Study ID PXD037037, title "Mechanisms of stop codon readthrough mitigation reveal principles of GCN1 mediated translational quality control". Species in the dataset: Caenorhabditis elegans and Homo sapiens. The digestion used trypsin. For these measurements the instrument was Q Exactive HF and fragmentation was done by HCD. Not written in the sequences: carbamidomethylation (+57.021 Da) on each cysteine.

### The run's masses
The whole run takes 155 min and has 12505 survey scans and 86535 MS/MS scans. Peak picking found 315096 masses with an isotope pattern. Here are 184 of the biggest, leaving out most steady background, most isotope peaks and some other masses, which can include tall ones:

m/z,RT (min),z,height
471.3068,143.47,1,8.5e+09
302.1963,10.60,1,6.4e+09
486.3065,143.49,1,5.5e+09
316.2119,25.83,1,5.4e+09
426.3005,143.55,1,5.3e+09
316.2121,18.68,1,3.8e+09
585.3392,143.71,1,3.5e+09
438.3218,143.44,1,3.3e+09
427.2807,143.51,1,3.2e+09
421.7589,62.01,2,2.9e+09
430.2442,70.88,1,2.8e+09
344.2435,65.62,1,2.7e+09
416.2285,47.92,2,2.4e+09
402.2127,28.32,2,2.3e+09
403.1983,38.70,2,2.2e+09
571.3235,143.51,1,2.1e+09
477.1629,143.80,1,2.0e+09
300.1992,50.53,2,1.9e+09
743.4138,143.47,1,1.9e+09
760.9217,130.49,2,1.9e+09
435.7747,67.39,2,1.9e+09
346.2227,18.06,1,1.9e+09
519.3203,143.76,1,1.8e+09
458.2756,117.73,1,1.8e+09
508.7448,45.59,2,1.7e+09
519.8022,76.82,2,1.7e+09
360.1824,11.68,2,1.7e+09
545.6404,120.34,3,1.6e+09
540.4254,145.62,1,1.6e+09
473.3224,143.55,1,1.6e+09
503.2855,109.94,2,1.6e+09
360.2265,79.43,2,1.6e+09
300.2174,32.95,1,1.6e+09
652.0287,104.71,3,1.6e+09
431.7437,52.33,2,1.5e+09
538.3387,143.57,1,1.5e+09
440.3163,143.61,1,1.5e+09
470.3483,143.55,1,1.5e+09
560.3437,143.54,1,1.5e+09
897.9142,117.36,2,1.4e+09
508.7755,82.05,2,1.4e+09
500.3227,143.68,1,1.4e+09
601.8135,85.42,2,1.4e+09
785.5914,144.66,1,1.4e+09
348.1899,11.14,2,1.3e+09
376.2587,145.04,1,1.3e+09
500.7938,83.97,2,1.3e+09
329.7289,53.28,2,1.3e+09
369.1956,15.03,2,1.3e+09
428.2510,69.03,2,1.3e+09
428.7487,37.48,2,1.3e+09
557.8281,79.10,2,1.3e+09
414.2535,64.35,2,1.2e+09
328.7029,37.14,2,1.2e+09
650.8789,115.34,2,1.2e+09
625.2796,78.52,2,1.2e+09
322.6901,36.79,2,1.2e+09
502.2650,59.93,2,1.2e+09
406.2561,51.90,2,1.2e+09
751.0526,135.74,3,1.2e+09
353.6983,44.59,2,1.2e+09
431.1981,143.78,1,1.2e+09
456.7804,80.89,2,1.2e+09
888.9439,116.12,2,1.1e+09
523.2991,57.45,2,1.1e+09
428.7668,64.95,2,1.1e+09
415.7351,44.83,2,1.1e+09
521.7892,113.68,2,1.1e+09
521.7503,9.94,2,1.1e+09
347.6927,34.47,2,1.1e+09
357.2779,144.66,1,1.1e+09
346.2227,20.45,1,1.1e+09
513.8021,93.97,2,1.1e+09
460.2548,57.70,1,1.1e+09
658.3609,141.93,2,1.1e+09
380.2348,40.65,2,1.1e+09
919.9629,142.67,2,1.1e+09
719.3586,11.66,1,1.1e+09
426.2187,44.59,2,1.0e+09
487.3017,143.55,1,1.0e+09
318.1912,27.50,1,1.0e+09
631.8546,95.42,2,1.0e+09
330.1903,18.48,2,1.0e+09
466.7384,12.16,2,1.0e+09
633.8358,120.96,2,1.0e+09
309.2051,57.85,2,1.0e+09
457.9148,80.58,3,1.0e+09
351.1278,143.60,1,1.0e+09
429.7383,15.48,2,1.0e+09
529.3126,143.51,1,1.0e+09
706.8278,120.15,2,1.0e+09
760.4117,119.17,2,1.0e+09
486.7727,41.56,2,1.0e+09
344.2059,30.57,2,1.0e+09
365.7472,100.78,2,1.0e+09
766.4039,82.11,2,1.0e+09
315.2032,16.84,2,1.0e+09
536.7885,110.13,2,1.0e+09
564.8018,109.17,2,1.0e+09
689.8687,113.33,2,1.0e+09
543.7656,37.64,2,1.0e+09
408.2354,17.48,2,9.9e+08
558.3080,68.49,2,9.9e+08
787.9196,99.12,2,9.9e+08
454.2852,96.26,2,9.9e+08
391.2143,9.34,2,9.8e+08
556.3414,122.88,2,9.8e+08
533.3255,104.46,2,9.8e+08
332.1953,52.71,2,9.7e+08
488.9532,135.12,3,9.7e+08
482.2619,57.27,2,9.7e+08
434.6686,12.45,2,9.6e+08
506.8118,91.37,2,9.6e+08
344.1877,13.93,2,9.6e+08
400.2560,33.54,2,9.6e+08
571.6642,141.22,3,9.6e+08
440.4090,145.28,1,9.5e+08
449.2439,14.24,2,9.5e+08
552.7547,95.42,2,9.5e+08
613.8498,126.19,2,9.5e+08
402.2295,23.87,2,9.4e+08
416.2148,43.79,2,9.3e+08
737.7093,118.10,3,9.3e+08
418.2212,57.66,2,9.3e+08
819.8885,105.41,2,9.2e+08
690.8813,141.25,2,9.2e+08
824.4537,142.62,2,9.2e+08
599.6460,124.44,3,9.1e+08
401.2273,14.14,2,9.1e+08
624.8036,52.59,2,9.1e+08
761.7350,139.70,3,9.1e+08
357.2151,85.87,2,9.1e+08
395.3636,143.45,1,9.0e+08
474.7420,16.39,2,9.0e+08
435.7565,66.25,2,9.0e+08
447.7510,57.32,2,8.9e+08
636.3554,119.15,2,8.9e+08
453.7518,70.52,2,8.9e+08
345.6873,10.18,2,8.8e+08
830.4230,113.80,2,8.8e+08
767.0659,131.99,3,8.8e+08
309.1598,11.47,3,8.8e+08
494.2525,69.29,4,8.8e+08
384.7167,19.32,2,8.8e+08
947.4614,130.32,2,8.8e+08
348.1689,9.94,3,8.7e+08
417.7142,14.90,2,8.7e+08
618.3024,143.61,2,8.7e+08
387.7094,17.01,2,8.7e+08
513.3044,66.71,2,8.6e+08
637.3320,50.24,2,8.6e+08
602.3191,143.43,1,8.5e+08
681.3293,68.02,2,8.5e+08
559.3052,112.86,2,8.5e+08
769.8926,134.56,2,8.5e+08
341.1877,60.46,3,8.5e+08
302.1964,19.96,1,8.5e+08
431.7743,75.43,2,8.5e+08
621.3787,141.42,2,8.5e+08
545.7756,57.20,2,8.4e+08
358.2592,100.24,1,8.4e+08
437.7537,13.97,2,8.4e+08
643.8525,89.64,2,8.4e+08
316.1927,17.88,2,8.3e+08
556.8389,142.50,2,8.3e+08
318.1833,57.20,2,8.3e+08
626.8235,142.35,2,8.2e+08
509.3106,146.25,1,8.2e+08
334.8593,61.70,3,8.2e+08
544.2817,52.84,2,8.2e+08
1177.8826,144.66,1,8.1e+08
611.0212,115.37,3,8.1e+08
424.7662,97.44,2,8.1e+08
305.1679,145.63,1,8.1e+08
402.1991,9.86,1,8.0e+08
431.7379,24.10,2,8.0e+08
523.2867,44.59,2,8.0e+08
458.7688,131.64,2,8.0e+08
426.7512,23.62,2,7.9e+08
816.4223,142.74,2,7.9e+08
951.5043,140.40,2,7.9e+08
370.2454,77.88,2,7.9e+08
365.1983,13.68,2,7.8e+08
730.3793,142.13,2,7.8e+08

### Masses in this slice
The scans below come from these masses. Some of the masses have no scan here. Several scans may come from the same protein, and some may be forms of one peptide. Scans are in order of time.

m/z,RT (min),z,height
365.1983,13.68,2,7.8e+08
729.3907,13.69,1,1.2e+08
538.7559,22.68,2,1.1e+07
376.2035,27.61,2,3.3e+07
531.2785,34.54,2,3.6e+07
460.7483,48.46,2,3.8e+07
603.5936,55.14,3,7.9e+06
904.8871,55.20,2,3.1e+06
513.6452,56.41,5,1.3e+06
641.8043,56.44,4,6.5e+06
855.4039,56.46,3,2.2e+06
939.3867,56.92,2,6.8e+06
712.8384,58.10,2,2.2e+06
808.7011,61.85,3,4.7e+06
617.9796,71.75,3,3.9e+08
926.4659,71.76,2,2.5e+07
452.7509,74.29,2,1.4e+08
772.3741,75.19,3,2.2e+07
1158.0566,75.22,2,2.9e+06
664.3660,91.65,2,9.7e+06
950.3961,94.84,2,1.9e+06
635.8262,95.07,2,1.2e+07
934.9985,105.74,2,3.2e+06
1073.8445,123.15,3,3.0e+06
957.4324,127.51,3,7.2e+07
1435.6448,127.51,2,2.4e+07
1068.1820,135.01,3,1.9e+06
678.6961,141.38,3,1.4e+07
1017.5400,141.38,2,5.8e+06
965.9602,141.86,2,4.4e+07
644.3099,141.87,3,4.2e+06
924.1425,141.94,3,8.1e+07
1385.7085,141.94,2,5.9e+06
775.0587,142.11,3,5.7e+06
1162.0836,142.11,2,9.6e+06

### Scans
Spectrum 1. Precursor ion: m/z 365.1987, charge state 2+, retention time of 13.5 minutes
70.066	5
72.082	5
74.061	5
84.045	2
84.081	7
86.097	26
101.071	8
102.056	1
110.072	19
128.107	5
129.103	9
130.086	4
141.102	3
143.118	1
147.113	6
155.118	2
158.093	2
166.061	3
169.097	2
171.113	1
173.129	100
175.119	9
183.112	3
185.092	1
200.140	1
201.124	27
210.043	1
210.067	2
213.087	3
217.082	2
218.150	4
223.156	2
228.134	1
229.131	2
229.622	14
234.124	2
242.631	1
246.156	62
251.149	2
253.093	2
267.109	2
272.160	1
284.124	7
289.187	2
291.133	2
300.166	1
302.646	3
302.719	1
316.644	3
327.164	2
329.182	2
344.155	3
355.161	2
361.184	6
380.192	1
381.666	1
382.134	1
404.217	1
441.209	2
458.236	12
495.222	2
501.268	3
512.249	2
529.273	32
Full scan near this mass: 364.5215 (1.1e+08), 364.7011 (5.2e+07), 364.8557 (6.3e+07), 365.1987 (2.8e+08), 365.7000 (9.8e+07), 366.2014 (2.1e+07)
Labelled peaks: Imm-P at 70.066, Imm-V at 72.082, a1 at 74.061, int. AP-28 at 141.102, int. VA-28 at 143.118, y1-17 at 158.093, int. AP at 169.097, int. VA at 171.113, a2 at 173.129, y1 at 175.119, b2-18 at 183.112, int. PD-28 at 185.092, b2 at 201.124, int. PD at 213.087, y2-17 at 229.131, y4^2 at 229.622, y2 at 246.156, b3 at 272.160, int. APD at 284.124, y3-17 at 344.155, int. APDA at 355.161, y3 at 361.184, y4-17 at 441.209, y4 at 458.236, y5-17 at 512.249, y5 at 529.273
Best candidate: TVAPDAR (near certain, 99%)
From: Vitellogenin-6 (vit-6, P18948)

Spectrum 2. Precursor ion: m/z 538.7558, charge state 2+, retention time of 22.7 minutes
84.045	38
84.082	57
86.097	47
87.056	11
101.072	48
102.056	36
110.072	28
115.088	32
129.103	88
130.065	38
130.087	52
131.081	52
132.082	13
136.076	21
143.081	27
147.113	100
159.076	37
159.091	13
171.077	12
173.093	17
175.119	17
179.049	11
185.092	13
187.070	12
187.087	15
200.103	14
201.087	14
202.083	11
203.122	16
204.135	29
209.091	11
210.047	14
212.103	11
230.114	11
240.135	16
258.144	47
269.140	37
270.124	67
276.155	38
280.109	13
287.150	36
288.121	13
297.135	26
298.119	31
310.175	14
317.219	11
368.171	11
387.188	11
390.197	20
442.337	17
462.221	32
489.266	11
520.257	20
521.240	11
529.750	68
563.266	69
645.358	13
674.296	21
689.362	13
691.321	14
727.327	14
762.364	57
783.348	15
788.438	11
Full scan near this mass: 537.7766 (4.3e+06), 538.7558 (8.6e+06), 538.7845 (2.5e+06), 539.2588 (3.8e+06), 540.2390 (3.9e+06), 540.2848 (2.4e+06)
Labelled peaks: Imm-E-18 at 84.045, Imm-K-17 at 84.082, a1 at 101.072, Imm-E at 102.056, y1-18 at 129.103, y1-17 at 130.087, y1 at 147.113, Imm-W at 159.091, y2-18 at 258.144, y2 at 276.155, a2 at 287.150, int. TGE at 288.121, b2-18 at 297.135, b2-17 at 298.119, b3-18 at 368.171, y3-18 at 387.188, y4 at 462.221, precursor-18^2 at 529.750, y5 at 563.266, y6-17 at 674.296, y6 at 691.321, y7 at 762.364, b7-18 at 783.348
Best candidate: QWAQTGEEK (near certain, 99%)
From: Vitellogenin-6 (vit-6, P18948)

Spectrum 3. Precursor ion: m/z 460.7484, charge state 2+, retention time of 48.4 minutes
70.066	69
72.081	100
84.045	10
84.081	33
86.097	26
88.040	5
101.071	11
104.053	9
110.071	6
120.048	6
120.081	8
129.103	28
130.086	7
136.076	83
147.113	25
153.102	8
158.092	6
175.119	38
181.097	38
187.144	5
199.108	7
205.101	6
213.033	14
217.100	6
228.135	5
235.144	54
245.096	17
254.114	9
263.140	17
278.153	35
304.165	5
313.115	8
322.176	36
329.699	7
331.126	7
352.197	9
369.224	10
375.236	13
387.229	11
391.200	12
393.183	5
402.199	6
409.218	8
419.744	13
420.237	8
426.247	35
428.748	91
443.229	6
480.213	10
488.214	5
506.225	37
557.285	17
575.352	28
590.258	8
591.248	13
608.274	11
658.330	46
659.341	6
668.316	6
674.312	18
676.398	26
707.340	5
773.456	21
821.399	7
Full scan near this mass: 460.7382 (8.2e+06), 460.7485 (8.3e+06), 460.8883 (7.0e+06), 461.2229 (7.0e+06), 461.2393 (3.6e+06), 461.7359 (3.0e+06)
Labelled peaks: Imm-P at 70.066, Imm-L/I at 86.097, Imm-M at 104.053, a1 at 120.048, y1-17 at 158.092, y1 at 175.119, b2-64 at 181.097, a2 at 217.100, b2 at 245.096, y6-18^2 at 329.699, y3 at 375.236, y7^2 at 387.229, precursor-64^2 at 428.748, y5 at 575.352, y6 at 676.398, y7 at 773.456
Best candidate: M[Oxidation]PTISSIR (near certain, 99%)
From: Vitellogenin-6 (vit-6, P18948)
Probable co-eluting peptide: KFDDPAVQSDMK, 3+, precursor 460.89. Ions: y1 at 147.113, y2 at 278.153, b3 at 391.200, y3 at 393.183, y4 at 480.213, b4 at 506.225, y5 at 608.274, b6 at 674.312, y6 at 707.340

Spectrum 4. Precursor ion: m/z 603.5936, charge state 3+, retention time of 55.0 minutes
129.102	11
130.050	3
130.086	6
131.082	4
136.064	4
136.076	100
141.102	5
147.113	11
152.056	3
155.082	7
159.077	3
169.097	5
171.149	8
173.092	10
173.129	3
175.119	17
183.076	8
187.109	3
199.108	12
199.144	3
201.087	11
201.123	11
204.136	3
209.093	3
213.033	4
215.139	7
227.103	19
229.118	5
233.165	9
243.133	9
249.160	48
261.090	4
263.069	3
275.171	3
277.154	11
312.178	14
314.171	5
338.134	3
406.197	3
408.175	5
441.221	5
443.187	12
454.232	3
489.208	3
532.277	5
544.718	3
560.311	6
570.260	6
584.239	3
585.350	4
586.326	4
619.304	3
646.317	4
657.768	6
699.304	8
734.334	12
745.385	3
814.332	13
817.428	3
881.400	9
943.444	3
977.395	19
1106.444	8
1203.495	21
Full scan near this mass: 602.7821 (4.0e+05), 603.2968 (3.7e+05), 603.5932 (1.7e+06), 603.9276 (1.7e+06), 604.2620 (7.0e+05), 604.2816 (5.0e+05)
Labelled peaks: Imm-Y at 136.076, int. EA-28 at 173.092, y1 at 175.119, int. EA-18 at 183.076, int. EP-28 at 199.108, int. EA at 201.087, int. EP-18 at 209.093, int. LE-28 at 215.139, int. EP at 227.103, int. LE at 243.133, a2 at 249.160, b2 at 277.154, y2 at 312.178, int. LEA at 314.171, b3 at 406.197, y3 at 441.221, y8-18^2 at 544.718, y4 at 570.260, y10-18^2 at 657.768, y5 at 699.304, y6 at 814.332, y7 at 977.395, y8 at 1106.444, y9 at 1203.495
Best candidate: YLEAEPEYDEEEHR (near certain, 99%)
From: Vitellogenin-6 (vit-6, P18948)

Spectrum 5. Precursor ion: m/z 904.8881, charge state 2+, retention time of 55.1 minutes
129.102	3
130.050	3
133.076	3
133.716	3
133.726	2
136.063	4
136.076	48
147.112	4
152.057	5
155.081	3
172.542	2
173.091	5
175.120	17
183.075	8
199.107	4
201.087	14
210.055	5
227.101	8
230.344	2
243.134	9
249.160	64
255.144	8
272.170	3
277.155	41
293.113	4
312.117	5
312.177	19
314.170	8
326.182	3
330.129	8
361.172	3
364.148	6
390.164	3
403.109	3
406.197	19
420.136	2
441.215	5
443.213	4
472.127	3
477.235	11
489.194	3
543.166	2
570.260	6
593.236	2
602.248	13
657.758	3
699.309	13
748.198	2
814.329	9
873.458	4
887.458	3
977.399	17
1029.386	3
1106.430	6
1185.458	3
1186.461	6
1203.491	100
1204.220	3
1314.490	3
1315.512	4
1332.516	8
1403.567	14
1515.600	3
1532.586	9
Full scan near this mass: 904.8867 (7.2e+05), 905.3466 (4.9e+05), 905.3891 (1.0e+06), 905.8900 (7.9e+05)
Same neutral mass as scan 4, in a different charge state and at about the same time. The peaks in common include that scan's y2, y3, y4, y5, y6, y7, y8 and y9.
Labelled peaks: Imm-Y at 136.076, int. EA-28 at 173.091, y1 at 175.120, int. EA-18 at 183.075, int. EP-28 at 199.107, int. EA at 201.087, int. EP at 227.101, int. LE at 243.134, a2 at 249.160, b2 at 277.155, int. EY at 293.113, int. EAE-18 at 312.117, y2 at 312.177, int. LEA at 314.170, int. EAE at 330.129, int. PEY at 390.164, b3 at 406.197, y3 at 441.215, int. LEAE at 443.213, b4 at 477.235, y7^2 at 489.194, y4 at 570.260, y9-18^2 at 593.236, y9^2 at 602.248, y10-18^2 at 657.758, y5 at 699.309, y6 at 814.329, y7 at 977.399, y8 at 1106.430, y9-18 at 1185.458, y9-17 at 1186.461, y9 at 1203.491, y10-17 at 1315.512, y10 at 1332.516, y11 at 1403.567, y12-17 at 1515.600, y12 at 1532.586
Best candidate: YLEAEPEYDEEEHR (near certain, 99%)
From: Vitellogenin-6 (vit-6, P18948)

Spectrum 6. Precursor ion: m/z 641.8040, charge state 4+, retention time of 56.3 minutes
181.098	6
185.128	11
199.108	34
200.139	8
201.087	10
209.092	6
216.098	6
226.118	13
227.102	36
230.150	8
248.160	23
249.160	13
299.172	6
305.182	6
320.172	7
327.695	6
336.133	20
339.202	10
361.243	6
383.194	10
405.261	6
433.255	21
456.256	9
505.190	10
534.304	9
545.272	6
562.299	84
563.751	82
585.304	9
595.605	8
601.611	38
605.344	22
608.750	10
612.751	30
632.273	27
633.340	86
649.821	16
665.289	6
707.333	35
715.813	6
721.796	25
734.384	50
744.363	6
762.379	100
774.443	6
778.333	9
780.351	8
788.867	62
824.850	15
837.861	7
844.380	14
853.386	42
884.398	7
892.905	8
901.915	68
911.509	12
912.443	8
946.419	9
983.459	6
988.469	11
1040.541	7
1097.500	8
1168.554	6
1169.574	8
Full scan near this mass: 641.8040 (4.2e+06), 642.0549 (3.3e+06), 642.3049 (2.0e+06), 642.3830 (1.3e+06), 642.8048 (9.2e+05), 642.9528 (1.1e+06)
Labelled peaks: int. EP-28 at 199.108, int. EA at 201.087, int. EP-18 at 209.092, int. EP at 227.102, y2-18 at 230.150, y2 at 248.160, b2 at 320.172, y3 at 361.243, a3 at 405.261, b3 at 433.255, y7^2 at 456.256, int. PEYD at 505.190, a4 at 534.304, b4-17 at 545.272, b4 at 562.299, y9^2 at 585.304, y14^3 at 601.611, a5 at 605.344, b5 at 633.340, y10^2 at 649.821, y11^2 at 707.333, a6 at 734.384, b6-18 at 744.363, b6 at 762.379, y6 at 774.443, y12-17^2 at 780.351, y12^2 at 788.867, y13-18^2 at 844.380, y13^2 at 853.386, y14-18^2 at 892.905, y14^2 at 901.915, y7 at 911.509, b8 at 988.469, y8 at 1040.541
Best candidate: RYLEAEPEYDEEEHREQITK (near certain, 99%)
From: Vitellogenin-6 (vit-6, P18948)

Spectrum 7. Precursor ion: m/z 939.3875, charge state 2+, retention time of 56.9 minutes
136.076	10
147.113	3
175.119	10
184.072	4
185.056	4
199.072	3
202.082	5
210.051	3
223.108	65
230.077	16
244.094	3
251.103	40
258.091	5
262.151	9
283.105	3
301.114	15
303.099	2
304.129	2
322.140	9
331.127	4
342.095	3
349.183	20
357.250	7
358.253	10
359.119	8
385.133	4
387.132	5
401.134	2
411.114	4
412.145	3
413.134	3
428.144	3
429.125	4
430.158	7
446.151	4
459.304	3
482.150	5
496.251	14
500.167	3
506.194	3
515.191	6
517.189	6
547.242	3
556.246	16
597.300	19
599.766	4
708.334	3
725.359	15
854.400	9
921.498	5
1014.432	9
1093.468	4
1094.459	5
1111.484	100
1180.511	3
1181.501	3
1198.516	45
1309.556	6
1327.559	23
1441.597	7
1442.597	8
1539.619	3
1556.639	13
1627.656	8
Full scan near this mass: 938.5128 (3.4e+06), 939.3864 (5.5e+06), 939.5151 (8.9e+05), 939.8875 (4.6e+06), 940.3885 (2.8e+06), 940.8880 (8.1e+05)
Labelled peaks: Imm-Y at 136.076, y1 at 175.119, int. N[Deamidated]N-28 at 202.082, a2 at 223.108, int. N[Deamidated]N at 230.077, int. NE at 244.094, b2 at 251.103, int. PC at 258.091, y2 at 262.151, int. AN[Deamidated]N at 301.114, b3-18 at 304.129, b3 at 322.140, int. NES at 331.127, y3 at 349.183, int. N[Deamidated]NE at 359.119, int. PCE at 387.132, int. AN[Deamidated]NE at 430.158, int. N[Deamidated]NES at 446.151, y4 at 496.251, int. PCEQ at 515.191, y9-18^2 at 547.242, y9^2 at 556.246, y5 at 597.300, y10^2 at 599.766, y6-17 at 708.334, y6 at 725.359, y7 at 854.400, y8 at 1014.432, y9-18 at 1093.468, y9-17 at 1094.459, y9 at 1111.484, y10-18 at 1180.511, y10 at 1198.516, y11-18 at 1309.556, y11 at 1327.559, y12 at 1441.597, y12 M+1 at 1442.597, y13 at 1556.639, y14 at 1627.656
Best candidate: SYAN[Deamidated]NESPCEQTFSSR (likely, 65%); SYANN[Deamidated]ESPCEQTFSSR (long shot, 30%)
From: Vitellogenin-6 (vit-6, P18948)

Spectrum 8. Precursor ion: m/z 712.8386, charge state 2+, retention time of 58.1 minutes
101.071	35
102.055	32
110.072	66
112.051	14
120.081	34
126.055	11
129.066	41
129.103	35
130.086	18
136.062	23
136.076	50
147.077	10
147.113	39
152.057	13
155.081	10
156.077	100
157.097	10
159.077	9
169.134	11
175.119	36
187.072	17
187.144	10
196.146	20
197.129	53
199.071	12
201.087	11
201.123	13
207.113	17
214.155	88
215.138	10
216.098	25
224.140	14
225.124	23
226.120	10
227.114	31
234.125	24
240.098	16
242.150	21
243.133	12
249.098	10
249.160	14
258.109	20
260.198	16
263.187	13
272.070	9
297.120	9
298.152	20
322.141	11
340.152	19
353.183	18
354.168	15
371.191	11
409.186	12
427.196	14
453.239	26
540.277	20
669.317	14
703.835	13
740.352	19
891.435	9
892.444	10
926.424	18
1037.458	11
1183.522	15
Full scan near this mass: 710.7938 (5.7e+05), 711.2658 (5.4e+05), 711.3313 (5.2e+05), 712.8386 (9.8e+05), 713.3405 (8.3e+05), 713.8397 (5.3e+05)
Labelled peaks: a1 at 101.071, Imm-E at 102.055, Imm-H at 110.072, y1 at 156.077, int. GE-28 at 159.077, int. GE at 187.072, int. EA at 201.087, a2 at 214.155, int. IE-28 at 215.138, b2-18 at 224.140, b2-17 at 225.124, y2 at 227.114, int. EQ-18 at 240.098, b2 at 242.150, int. IE at 243.133, int. EQ at 258.109, y3 at 298.152, b3-18 at 353.183, b3-17 at 354.168, b3 at 371.191, y4-18 at 409.186, y4 at 427.196, y5 at 540.277, y6 at 669.317, precursor-18^2 at 703.835, y7 at 740.352, y9 at 926.424, y10-17 at 1037.458, y11 at 1183.522
Best candidate: QIEQGEAELEAAH (near certain, 99%)
From: Vitellogenin-6 (vit-6, P18948)

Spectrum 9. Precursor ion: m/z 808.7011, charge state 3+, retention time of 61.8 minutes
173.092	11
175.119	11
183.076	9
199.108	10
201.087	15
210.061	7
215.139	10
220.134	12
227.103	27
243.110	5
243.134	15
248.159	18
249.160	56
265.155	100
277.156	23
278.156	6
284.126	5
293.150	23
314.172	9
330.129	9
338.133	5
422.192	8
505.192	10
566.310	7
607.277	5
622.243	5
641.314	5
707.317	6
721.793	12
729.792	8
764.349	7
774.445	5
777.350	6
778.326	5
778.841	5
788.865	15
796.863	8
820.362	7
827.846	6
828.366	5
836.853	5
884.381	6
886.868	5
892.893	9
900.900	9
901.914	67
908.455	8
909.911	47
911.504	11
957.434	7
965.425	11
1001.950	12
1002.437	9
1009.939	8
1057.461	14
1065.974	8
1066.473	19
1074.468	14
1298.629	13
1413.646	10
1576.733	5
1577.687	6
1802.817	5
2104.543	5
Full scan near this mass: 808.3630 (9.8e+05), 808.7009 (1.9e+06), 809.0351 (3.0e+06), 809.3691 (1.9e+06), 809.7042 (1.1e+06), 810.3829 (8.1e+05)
Labelled peaks: nothing assigned
Best candidate: none found

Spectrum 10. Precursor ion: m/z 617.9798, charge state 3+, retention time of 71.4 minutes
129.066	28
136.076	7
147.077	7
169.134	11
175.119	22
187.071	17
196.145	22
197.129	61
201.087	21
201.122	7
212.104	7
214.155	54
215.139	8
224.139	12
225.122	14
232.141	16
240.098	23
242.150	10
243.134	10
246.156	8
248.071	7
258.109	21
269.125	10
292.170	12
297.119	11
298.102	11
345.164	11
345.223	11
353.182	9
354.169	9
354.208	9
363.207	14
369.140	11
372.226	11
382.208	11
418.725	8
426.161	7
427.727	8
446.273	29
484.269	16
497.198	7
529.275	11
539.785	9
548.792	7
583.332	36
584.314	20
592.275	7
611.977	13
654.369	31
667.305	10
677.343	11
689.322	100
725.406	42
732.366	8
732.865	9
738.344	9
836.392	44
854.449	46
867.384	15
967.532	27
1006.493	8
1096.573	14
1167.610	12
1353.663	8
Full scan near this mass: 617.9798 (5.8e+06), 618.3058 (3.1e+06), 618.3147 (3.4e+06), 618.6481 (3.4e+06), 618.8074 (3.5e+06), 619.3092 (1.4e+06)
Relative to scan 8, this peptide measures about 427.25 Da heavier. The peaks in common include scan 8's b2. Shifted by that mass: scan 8's y1 to 583.332 (y5 here), y2 to 654.369 (y6 here), y3 to 725.406 (y7 here), y4 to 854.449 (y8 here), y5 to 967.532 (y9 here).
Labelled peaks: y1 at 175.119, int. GE at 187.071, int. EA at 201.087, int. TV at 201.122, a2 at 214.155, int. IE-28 at 215.139, b2-18 at 224.139, b2-17 at 225.122, int. EQ-18 at 240.098, b2 at 242.150, int. IE at 243.134, y2 at 246.156, int. EQ at 258.109, y5^2 at 292.170, y3 at 345.223, b3-18 at 353.182, b3-17 at 354.169, y7^2 at 363.207, y8-18^2 at 418.725, y8^2 at 427.727, y4 at 446.273, y9^2 at 484.269, y10-18^2 at 539.785, y10^2 at 548.792, y5 at 583.332, y11^2 at 584.314, precursor-18^3 at 611.977, y6 at 654.369, b6-18 at 667.305, y13^2 at 677.343, y7 at 725.406, y14-18^2 at 732.366, y14-17^2 at 732.865, b7-18 at 738.344, y8 at 854.449, b8-18 at 867.384, y9 at 967.532, y10 at 1096.573, y11 at 1167.610
Best candidate: QIEQGEAELEAAHTVAR (near certain, 99%)
From: Vitellogenin-6 (vit-6, P18948)

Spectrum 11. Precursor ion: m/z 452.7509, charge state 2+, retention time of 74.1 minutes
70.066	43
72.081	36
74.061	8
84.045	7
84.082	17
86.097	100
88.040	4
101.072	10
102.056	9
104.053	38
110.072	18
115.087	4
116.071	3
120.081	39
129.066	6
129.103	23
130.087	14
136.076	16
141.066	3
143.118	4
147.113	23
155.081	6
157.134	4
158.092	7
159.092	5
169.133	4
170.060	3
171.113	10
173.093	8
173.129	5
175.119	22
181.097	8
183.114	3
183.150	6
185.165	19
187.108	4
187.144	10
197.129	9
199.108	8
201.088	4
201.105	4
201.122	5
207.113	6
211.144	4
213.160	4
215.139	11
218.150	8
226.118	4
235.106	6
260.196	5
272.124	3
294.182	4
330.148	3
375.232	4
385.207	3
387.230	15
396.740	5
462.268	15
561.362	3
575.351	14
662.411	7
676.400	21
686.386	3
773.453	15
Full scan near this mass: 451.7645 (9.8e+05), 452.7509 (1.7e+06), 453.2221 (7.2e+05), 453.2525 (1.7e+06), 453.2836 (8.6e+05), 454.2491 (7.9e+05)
Compared with scan 3, the neutral mass is about 16.00 Da lighter. Shared peaks include scan 3's y1, y3, y5, y6, y7 and y7^2.
Labelled peaks: Imm-P at 70.066, Imm-T at 74.061, Imm-L/I at 86.097, Imm-M at 104.053, y1-17 at 158.092, int. PT-28 at 171.113, int. IS-28 at 173.129, y1 at 175.119, int. PT-18 at 181.097, int. IS-18 at 183.114, int. TI-28 at 187.144, int. TI-18 at 197.129, int. PT at 199.108, a2 at 201.105, int. IS at 201.122, int. TI at 215.139, b3 at 330.148, y3 at 375.232, y7^2 at 387.230, y4 at 462.268, y5 at 575.351, y6 at 676.400, y7 at 773.453
Best candidate: MPTISSIR (near certain, 99%)
From: Vitellogenin-6 (vit-6, P18948)

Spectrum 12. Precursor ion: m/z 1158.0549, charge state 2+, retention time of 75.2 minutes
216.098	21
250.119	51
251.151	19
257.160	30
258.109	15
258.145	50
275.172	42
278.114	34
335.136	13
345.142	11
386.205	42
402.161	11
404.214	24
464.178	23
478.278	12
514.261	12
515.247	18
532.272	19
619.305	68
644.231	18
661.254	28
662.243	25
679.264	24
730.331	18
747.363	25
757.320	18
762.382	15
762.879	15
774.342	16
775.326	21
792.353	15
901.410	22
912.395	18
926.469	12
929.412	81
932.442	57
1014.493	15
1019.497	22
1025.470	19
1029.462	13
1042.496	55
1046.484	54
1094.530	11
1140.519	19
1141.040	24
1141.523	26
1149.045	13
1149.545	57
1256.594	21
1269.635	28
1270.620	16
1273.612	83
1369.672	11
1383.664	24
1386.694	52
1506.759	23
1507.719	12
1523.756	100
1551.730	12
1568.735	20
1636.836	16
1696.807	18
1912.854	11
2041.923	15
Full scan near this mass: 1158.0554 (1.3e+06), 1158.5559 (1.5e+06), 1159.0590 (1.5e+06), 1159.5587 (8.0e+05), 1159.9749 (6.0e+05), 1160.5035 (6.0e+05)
Labelled peaks: int. NT at 216.098, a2 at 250.119, int. IH at 251.151, y2-18 at 257.160, int. QE at 258.109, y2-17 at 258.145, y2 at 275.172, b2 at 278.114, b3 at 335.136, int. ENT at 345.142, y3-18 at 386.205, int. GENT at 402.161, y3 at 404.214, b4 at 464.178, int. IHIN at 478.278, y4-18 at 514.261, y4-17 at 515.247, y4 at 532.272, y5 at 619.305, b6-18 at 661.254, b6-17 at 662.243, b6 at 679.264, y6-17 at 730.331, y6 at 747.363, y13^2 at 762.382, y13^2 M+1 at 762.879, b7-18 at 774.342, b7-17 at 775.326, b7 at 792.353, a8 at 901.410, y16^2 at 926.469, b8 at 929.412, y8 at 932.442, y18^2 at 1019.497, b9-17 at 1025.470, y9-17 at 1029.462, b9 at 1042.496, y9 at 1046.484, precursor-18^2 at 1149.045, precursor-17^2 at 1149.545, y11-17 at 1256.594, y11 at 1273.612, y12-17 at 1369.672, b12 at 1383.664, y12 at 1386.694, y13 at 1523.756, b14-17 at 1551.730, b14 at 1568.735, y14 at 1636.836, b15 at 1696.807
Best candidate: NYGENTIHININGQQSQEQK (near certain, 99%)
From: Vitellogenin-6 (vit-6, P18948)

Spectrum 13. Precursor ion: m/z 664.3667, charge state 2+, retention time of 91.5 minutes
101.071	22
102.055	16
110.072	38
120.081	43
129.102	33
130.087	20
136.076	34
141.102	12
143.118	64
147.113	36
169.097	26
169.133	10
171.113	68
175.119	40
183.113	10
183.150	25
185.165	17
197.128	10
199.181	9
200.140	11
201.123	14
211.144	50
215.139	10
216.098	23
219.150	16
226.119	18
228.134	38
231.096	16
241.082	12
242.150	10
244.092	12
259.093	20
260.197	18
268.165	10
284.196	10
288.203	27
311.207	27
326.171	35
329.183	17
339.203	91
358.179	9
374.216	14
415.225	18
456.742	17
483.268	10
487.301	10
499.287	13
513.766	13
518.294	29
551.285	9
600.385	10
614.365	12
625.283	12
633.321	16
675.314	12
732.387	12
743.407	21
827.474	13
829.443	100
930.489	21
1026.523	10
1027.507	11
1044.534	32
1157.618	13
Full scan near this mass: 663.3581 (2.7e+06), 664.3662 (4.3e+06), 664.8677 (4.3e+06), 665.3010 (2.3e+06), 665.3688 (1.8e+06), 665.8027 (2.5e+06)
Labelled peaks: Imm-E at 102.055, a2 at 143.118, b2 at 171.113, y1 at 175.119, b3 at 284.196, y2 at 288.203, int. LNT at 329.183, y7^2 at 415.225, y8-18^2 at 456.742, b5 at 499.287, y9-18^2 at 513.766, y4 at 518.294, y5 at 633.321, y6 at 732.387, y7 at 829.443, y8 at 930.489, y9-18 at 1026.523, y9-17 at 1027.507, y9 at 1044.534, y10 at 1157.618
Best candidate: AVLNTPVDTEIR (near certain, 99%)
From: Vitellogenin-6 (vit-6, P18948)

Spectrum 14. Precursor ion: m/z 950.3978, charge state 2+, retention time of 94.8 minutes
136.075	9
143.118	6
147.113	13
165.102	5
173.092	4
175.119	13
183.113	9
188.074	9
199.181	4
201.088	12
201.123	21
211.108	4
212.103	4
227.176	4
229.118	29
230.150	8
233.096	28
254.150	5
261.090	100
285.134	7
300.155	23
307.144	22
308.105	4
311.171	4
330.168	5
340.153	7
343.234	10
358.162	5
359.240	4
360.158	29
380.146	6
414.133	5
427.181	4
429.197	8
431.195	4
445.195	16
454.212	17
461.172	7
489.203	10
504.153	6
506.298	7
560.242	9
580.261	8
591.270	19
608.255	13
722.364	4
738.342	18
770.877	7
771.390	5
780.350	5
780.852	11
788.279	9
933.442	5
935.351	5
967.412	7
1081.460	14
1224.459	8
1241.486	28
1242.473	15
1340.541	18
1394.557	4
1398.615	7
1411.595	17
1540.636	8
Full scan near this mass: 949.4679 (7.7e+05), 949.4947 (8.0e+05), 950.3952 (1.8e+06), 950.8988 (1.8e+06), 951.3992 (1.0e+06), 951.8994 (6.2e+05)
Labelled peaks: y1 at 147.113, int. EA-28 at 173.092, int. EA at 201.088, int. EV-28 at 201.123, int. EV-18 at 211.108, int. EV at 229.118, a2 at 233.096, b2 at 261.090, int. FH at 285.134, int. VEA at 300.155, y2 at 307.144, int. FC at 308.105, int. EVE-18 at 340.153, int. EVE at 358.162, b3 at 360.158, int. EVEA at 429.197, y3 at 454.212, b4 at 489.203, int. CNND at 504.153, b5 at 560.242, y4 at 591.270, y5 at 738.342, y7 at 967.412, y8 at 1081.460, y9-17 at 1224.459, y9 at 1241.486, y10 at 1340.541, y11-17 at 1394.557, y11 at 1411.595, y12 at 1540.636
Best candidate: MEVEAVCNNDFHFCK (near certain, 99%)
From: Vitellogenin-6 (vit-6, P18948)

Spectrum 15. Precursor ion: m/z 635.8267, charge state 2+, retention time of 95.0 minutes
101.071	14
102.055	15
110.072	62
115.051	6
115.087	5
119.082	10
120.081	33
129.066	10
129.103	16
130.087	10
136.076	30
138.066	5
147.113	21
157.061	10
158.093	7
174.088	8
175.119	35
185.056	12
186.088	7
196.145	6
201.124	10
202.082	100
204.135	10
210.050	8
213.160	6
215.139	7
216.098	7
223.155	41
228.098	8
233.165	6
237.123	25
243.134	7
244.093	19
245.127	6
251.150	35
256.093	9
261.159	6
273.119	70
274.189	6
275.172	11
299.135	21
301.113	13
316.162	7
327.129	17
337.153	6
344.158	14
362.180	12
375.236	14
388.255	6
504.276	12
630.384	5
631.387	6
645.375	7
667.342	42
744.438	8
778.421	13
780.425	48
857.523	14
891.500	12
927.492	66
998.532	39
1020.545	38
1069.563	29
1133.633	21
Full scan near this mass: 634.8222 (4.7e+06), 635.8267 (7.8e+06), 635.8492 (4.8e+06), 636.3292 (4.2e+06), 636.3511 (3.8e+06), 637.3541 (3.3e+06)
Labelled peaks: Imm-E at 102.055, Imm-F at 120.081, Imm-Y at 136.076, y1-17 at 158.093, a2 at 174.088, y1 at 175.119, b2-17 at 185.056, int. NA at 186.088, int. TV at 201.124, b2 at 202.082, int. FL-28 at 233.165, a3 at 245.127, b3-17 at 256.093, int. FL at 261.159, b3 at 273.119, y2 at 274.189, a4 at 316.162, b4-17 at 327.129, b4 at 344.158, y3 at 375.236, y4 at 504.276, y5 at 667.342, y6 at 780.425, y7 at 927.492, y8 at 998.532, y9 at 1069.563
Best candidate: SNAAFLYETVR (near certain, 99%)
From: Vitellogenin-6 (vit-6, P18948)

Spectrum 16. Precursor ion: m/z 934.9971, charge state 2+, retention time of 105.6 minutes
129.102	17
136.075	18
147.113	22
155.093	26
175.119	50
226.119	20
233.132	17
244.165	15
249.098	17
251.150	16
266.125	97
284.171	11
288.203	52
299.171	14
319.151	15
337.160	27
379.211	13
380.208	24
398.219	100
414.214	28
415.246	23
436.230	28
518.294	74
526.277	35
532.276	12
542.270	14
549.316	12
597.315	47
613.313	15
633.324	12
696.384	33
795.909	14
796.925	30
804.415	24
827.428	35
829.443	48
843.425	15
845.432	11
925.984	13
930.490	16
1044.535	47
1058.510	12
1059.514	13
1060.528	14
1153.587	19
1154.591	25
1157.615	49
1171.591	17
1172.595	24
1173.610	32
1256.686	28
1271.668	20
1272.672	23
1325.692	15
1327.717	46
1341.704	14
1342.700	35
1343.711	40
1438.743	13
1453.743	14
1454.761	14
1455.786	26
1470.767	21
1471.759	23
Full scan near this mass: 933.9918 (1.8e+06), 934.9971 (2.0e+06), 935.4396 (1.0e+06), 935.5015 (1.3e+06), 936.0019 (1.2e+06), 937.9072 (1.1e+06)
Labelled peaks: nothing assigned
Best candidate: unknown

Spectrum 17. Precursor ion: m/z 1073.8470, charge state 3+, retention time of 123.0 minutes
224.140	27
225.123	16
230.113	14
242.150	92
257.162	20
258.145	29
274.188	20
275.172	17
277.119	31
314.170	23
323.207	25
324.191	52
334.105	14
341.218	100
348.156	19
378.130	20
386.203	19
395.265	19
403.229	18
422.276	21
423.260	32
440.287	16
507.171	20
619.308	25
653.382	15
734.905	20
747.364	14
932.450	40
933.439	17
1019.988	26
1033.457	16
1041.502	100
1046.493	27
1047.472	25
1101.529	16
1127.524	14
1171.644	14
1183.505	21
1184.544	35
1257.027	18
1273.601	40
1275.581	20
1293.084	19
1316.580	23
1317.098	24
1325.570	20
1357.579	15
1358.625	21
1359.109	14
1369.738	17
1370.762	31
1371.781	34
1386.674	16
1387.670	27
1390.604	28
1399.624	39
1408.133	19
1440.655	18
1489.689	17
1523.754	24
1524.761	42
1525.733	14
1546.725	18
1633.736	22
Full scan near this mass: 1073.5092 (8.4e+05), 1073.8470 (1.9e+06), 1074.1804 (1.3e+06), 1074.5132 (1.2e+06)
Labelled peaks: b2-18 at 224.140, b2-17 at 225.123, b2 at 242.150, y2-18 at 257.162, y2-17 at 258.145, y2 at 275.172, b3-18 at 323.207, b3-17 at 324.191, int. M[Oxidation]GE at 334.105, b3 at 341.218, y3-18 at 386.203, b4-18 at 422.276, b4-17 at 423.260, b4 at 440.287, y5 at 619.308, y6 at 747.364, y8 at 932.450, y18^2 at 1019.988, y9 at 1047.472, y19^2 at 1101.529, y23^2 at 1317.098, y24-64^2 at 1358.625, y12 at 1387.670, y24^2 at 1390.604, y26^2 at 1489.689, y13 at 1524.761
Best candidate: QLVVM[Oxidation]GEMNYGENTIHININ[Deamidated]GQQSQEQK (toss-up, 45%); QLVVM[Oxidation]GEMNYGEN[Deamidated]TIHININGQQSQEQK (long shot, 25%); QLVVMGEM[Oxidation]NYGEN[Deamidated]TIHININGQQSQEQK (long shot, 5%)
From: Vitellogenin-6 (vit-6, P18948), if the peptide is right

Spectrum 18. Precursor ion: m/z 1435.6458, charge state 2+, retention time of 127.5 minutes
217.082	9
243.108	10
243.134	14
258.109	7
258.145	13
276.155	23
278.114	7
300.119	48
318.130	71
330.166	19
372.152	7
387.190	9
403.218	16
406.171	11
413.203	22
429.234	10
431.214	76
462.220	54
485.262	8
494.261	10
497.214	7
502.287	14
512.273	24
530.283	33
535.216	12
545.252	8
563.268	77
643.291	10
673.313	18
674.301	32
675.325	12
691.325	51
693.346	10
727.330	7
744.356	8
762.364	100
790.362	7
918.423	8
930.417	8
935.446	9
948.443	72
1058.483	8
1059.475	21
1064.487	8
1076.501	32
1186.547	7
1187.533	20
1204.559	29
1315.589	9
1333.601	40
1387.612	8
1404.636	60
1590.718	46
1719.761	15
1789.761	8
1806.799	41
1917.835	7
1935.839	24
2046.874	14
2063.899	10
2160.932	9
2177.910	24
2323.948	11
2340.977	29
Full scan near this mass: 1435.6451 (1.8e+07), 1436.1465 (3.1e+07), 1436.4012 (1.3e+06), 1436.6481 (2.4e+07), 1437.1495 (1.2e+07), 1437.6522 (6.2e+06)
Compared with scan 2, the neutral mass is about 1793.78 Da heavier. Shared peaks include that scan's y2, y4, y5, y6 and y7.
Labelled peaks: int. SE at 217.082, int. NQ at 243.108, int. EL at 243.134, int. QE at 258.109, y2-18 at 258.145, y2 at 276.155, int. YN at 278.114, b3-18 at 300.119, b3 at 318.130, int. SEL at 330.166, int. NQE at 372.152, y3-18 at 387.190, a4 at 403.218, int. YNQ at 406.171, b4-18 at 413.203, int. SELV at 429.234, b4 at 431.214, y4 at 462.220, a5 at 502.287, b5-18 at 512.273, b5 at 530.283, int. YNQE at 535.216, y5-18 at 545.252, y5 at 563.268, y6-18 at 673.313, y6-17 at 674.301, y6 at 691.325, b6 at 693.346, y7-18 at 744.356, y7 at 762.364, b7-17 at 790.362, b8-17 at 918.423, b8 at 935.446, y8 at 948.443, y9-18 at 1058.483, y9-17 at 1059.475, b9 at 1064.487, y9 at 1076.501, y10-18 at 1186.547, y10-17 at 1187.533, y10 at 1204.559, y11-18 at 1315.589, y11 at 1333.601, y12-17 at 1387.612, y12 at 1404.636, y13 at 1590.718, y14 at 1719.761, y15-17 at 1789.761, y15 at 1806.799, y16-18 at 1917.835, y16 at 1935.839, y17-17 at 2046.874, y17 at 2063.899
Best candidate: TSELVYNQESEWAEQQWAQTGEEK (near certain, 99%)
From: Vitellogenin-6 (vit-6, P18948)

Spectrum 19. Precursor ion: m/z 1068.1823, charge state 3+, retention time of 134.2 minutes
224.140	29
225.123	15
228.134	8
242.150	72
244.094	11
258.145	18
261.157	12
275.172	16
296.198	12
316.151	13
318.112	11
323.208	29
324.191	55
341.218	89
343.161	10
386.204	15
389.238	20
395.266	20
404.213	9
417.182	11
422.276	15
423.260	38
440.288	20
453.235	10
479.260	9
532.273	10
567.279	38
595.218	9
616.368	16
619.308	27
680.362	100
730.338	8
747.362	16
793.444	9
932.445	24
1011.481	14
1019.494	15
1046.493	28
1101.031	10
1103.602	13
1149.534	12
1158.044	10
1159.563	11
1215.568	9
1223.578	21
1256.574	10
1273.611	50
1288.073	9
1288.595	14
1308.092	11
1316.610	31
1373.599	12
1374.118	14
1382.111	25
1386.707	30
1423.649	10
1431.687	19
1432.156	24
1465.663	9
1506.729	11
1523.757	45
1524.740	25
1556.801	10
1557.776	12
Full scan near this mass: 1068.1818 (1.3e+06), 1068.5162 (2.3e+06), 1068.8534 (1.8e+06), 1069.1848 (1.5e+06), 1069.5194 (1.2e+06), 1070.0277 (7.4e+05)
Against scan 12, the neutral mass is about 887.43 Da heavier. The peaks in common include scan 12's y5, y6, y8, y9, y11, y12, y13 and y18^2.
Labelled peaks: b2-18 at 224.140, b2-17 at 225.123, int. IN at 228.134, b2 at 242.150, int. EN at 244.094, y2-17 at 258.145, y2 at 275.172, int. MGE at 318.112, b3-18 at 323.208, b3-17 at 324.191, b3 at 341.218, y3-18 at 386.204, y3 at 404.213, int. VMGE at 417.182, b4-18 at 422.276, b4-17 at 423.260, b4 at 440.288, y4 at 532.273, y5 at 619.308, y6-17 at 730.338, y6 at 747.362, y8 at 932.445, y18^2 at 1019.494, y9 at 1046.493, y19^2 at 1101.031, y20-17^2 at 1149.534, y20^2 at 1158.044, y10 at 1159.563, y21^2 at 1223.578, y11-17 at 1256.574, y11 at 1273.611, y23-17^2 at 1308.092, y23^2 at 1316.610, y24-17^2 at 1373.599, y24^2 at 1382.111, y12 at 1386.707, b13 at 1465.663, y13-17 at 1506.729, y13 at 1523.757
Best candidate: QLVVMGEMNYGENTIHININGQQSQEQK (near certain, 99%)
From: Vitellogenin-6 (vit-6, P18948)

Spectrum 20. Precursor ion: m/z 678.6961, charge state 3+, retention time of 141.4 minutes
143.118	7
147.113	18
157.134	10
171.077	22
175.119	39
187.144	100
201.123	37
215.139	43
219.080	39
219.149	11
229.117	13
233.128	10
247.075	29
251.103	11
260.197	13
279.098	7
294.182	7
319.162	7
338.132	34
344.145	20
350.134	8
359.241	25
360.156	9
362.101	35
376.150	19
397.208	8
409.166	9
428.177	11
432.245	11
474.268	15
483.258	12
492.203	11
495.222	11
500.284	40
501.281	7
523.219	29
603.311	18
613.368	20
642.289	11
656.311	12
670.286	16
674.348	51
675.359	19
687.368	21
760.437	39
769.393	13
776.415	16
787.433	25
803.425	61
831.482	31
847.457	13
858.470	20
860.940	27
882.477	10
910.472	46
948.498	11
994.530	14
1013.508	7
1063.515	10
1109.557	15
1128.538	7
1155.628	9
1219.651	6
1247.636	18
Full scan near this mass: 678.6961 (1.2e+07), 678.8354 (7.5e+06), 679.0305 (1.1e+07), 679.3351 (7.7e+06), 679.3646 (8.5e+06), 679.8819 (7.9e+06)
Labelled peaks: y1 at 175.119, a2 at 187.144, b2 at 215.139, y3 at 359.241, y4 at 474.268, y5 at 603.311, y6 at 674.348, y7 at 787.433, y14^2 at 803.425, y8 at 858.470, y15^2 at 860.940, y16^2 at 910.472, b9 at 1063.515, y11 at 1155.628, a11 at 1219.651, b11 at 1247.636
Best candidate: TLVDMRYPSLAIAEDIAR (near certain, 99%)
From: Vitellogenin-6 (vit-6, P18948)

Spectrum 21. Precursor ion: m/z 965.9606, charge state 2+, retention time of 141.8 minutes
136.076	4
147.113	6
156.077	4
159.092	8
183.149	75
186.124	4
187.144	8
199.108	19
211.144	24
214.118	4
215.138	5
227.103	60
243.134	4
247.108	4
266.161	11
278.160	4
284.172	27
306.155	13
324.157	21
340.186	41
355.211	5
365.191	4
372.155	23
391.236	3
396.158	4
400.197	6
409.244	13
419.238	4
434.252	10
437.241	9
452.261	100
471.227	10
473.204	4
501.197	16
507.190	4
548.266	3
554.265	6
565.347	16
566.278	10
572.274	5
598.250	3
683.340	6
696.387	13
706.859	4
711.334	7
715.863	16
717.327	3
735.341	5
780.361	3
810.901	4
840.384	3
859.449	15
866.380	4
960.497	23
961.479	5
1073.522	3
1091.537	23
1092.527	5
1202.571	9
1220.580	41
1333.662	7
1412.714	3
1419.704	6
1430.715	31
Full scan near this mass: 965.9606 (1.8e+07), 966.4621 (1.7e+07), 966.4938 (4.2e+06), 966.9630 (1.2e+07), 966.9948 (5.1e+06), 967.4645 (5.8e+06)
Labelled peaks: Imm-Y at 136.076, y1 at 147.113, int. PI-28 at 183.149, int. PE-28 at 199.108, int. PI at 211.144, int. IE-28 at 215.138, int. PE at 227.103, int. IE at 243.134, a2 at 247.108, y2-18 at 266.161, y2 at 284.172, int. PAH at 306.155, int. PEP at 324.157, int. EPI at 340.186, y3 at 355.211, b3 at 372.155, int. MTY at 396.158, int. LPAH at 419.238, y4-18 at 434.252, int. PEPI at 437.241, y4 at 452.261, int. PIEM at 471.227, a4 at 473.204, b4 at 501.197, y5 at 565.347, int. PEPIE at 566.278, int. PIEMT at 572.274, b5 at 598.250, a6 at 683.340, y6 at 696.387, y12-18^2 at 706.859, b6 at 711.334, y12^2 at 715.863, int. PIEMTY at 735.341, b7 at 840.384, y7 at 859.449, y8 at 960.497, y9-18 at 1073.522, y9 at 1091.537, y10-18 at 1202.571, y10 at 1220.580, y11 at 1333.662, y12-18 at 1412.714, y12 at 1430.715
Best candidate: [Gln->pyro-Glu]-QYPEPIEMTYMLPAHK (near certain, 99%)
From: Vitellogenin-6 (vit-6, P18948)

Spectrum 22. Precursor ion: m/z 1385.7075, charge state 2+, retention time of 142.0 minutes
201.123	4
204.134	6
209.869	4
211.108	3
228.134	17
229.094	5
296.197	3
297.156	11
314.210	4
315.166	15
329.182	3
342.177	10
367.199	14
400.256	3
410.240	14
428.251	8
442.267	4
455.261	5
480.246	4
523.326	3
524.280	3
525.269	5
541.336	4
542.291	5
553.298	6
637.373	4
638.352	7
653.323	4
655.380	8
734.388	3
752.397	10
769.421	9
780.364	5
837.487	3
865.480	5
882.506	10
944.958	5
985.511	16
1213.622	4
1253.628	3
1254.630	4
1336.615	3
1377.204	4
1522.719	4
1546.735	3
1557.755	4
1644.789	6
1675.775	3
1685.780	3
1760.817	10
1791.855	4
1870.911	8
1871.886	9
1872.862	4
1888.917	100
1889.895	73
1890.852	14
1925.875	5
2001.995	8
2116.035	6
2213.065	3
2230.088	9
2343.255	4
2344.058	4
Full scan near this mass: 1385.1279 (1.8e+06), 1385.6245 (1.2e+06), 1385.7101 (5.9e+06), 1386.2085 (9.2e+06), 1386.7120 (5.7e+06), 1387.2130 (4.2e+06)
Labelled peaks: int. SL at 201.123, y2 at 204.134, b2-17 at 211.108, b2 at 228.134, int. NN at 229.094, int. SLL-18 at 296.197, b3-18 at 297.156, int. SLL at 314.210, b3 at 315.166, int. QSL at 329.182, int. LNN at 342.177, y3 at 367.199, a4 at 400.256, b4-18 at 410.240, b4 at 428.251, int. QSLL at 442.267, int. LLNN at 455.261, b5-18 at 523.326, b5 at 541.336, y5 at 553.298, b6-18 at 637.373, b6-17 at 638.352, b6 at 655.380, b7-17 at 752.397, b7 at 769.421, b8-17 at 865.480, b8 at 882.506, y16^2 at 944.958, y8 at 985.511, y10 at 1213.622, precursor-17^2 at 1377.204, y13 at 1557.755, y14 at 1644.789, y15 at 1791.855, y16-18 at 1870.911, y16-17 at 1871.886, y16 at 1888.917, y17 at 2001.995, y18 at 2116.035, y19-17 at 2213.065, y19 at 2230.088
Best candidate: VQSLLNNIPFSSQEIDRFESVYGK (near certain, 99%)
From: Vitellogenin-6 (vit-6, P18948)

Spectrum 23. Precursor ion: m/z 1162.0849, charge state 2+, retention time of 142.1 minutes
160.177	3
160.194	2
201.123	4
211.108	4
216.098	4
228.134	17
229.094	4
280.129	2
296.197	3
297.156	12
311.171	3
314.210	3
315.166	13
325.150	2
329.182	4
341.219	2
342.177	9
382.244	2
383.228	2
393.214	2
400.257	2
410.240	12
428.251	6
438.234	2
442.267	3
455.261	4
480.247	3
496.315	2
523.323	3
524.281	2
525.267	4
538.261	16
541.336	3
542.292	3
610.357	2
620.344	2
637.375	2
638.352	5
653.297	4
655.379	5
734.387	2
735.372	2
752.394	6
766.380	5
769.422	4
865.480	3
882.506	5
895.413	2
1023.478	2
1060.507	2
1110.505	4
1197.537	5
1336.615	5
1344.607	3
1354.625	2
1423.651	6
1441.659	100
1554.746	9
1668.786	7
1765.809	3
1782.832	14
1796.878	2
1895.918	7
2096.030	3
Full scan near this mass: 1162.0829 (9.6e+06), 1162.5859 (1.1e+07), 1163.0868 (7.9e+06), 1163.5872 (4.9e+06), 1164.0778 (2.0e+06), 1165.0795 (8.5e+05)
Against scan 22, the neutral mass is about 447.25 Da lighter. The peaks in common include that scan's b2, b3, b4, b5, b6, b7 and b8. Shifted by that mass: scan 22's y8 to 538.261 (y4 here), y10 to 766.380 (y6 here), y13 to 1110.505 (y9 here), y14 to 1197.537 (y10 here), y15 to 1344.607 (y11 here).
Labelled peaks: int. SL at 201.123, b2-17 at 211.108, int. QS at 216.098, b2 at 228.134, int. NN at 229.094, int. SLL-18 at 296.197, b3-18 at 297.156, int. QSL-18 at 311.171, int. SLL at 314.210, b3 at 315.166, int. QSL at 329.182, int. LLN at 341.219, int. LNN at 342.177, a4 at 400.257, b4-18 at 410.240, b4 at 428.251, int. QSLL at 442.267, int. LLNN at 455.261, b5-18 at 523.323, y4 at 538.261, b5 at 541.336, b6-18 at 637.375, b6-17 at 638.352, y5 at 653.297, b6 at 655.379, b7-17 at 752.394, y6 at 766.380, b7 at 769.422, b8-17 at 865.480, b8 at 882.506, y7 at 895.413, y8 at 1023.478, y9 at 1110.505, y10 at 1197.537, y11 at 1344.607, y12-18 at 1423.651, y12 at 1441.659, y13 at 1554.746, y14 at 1668.786, y15-17 at 1765.809, y15 at 1782.832, y16 at 1895.918, y18 at 2096.030
Best candidate: VQSLLNNIPFSSQEIDRFES (near certain, 99%)
From: Vitellogenin-6 (vit-6, P18948)

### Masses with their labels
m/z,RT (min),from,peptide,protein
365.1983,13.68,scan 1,TVAPDAR,vit-6
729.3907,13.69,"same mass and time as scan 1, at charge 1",TVAPDAR,vit-6
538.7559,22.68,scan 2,QWAQTGEEK,vit-6
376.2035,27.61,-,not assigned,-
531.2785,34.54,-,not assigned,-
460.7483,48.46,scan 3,M[Oxidation]PTISSIR,vit-6
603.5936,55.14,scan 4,YLEAEPEYDEEEHR,vit-6
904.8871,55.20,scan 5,YLEAEPEYDEEEHR,vit-6
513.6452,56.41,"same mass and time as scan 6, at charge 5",RYLEAEPEYDEEEHREQITK,vit-6
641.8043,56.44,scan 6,RYLEAEPEYDEEEHREQITK,vit-6
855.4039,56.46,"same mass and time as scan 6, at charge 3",RYLEAEPEYDEEEHREQITK,vit-6
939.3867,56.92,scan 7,SYAN[Deamidated]NESPCEQTFSSR (site uncertain),vit-6
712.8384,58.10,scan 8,QIEQGEAELEAAH,vit-6
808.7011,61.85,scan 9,not assigned,-
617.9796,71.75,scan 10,QIEQGEAELEAAHTVAR,vit-6
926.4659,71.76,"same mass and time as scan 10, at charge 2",QIEQGEAELEAAHTVAR,vit-6
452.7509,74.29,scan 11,MPTISSIR,vit-6
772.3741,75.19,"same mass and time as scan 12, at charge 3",NYGENTIHININGQQSQEQK,vit-6
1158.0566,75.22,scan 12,NYGENTIHININGQQSQEQK,vit-6
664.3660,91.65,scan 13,AVLNTPVDTEIR,vit-6
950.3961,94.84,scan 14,MEVEAVCNNDFHFCK,vit-6
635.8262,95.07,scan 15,SNAAFLYETVR,vit-6
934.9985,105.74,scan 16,not assigned,-
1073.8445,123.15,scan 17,QLVVM[Oxidation]GEMNYGENTIHININ[Deamidated]GQQSQEQK (only a guess),"vit-6, if the peptide is right"
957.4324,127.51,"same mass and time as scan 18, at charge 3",TSELVYNQESEWAEQQWAQTGEEK,vit-6
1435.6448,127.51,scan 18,TSELVYNQESEWAEQQWAQTGEEK,vit-6
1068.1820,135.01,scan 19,QLVVMGEMNYGENTIHININGQQSQEQK,vit-6
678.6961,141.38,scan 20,TLVDMRYPSLAIAEDIAR,vit-6
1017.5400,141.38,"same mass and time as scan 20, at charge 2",TLVDMRYPSLAIAEDIAR,vit-6
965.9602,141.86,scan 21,[Gln->pyro-Glu]-QYPEPIEMTYMLPAHK,vit-6
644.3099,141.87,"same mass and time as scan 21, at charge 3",[Gln->pyro-Glu]-QYPEPIEMTYMLPAHK,vit-6
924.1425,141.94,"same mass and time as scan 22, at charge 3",VQSLLNNIPFSSQEIDRFESVYGK,vit-6
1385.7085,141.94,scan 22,VQSLLNNIPFSSQEIDRFESVYGK,vit-6
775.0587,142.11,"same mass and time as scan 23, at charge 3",VQSLLNNIPFSSQEIDRFES,vit-6
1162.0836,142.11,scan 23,VQSLLNNIPFSSQEIDRFES,vit-6

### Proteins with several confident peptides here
- Scans 1, 2, 3, 4, 5, 6, 7, 8, 10, 11, 12, 13, 14, 15, 18, 19, 20, 21, 22 and 23: 18 peptides of Vitellogenin-6 (vit-6, P18948). These scans cover residues 311-334, 360-376, 449-466, 647-686, 851-861, 877-884, 937-948, 983-1005, 1081-1100, 1126-1140 and 1173-1200 of its 1651 residues. Scan 17 may belong here too.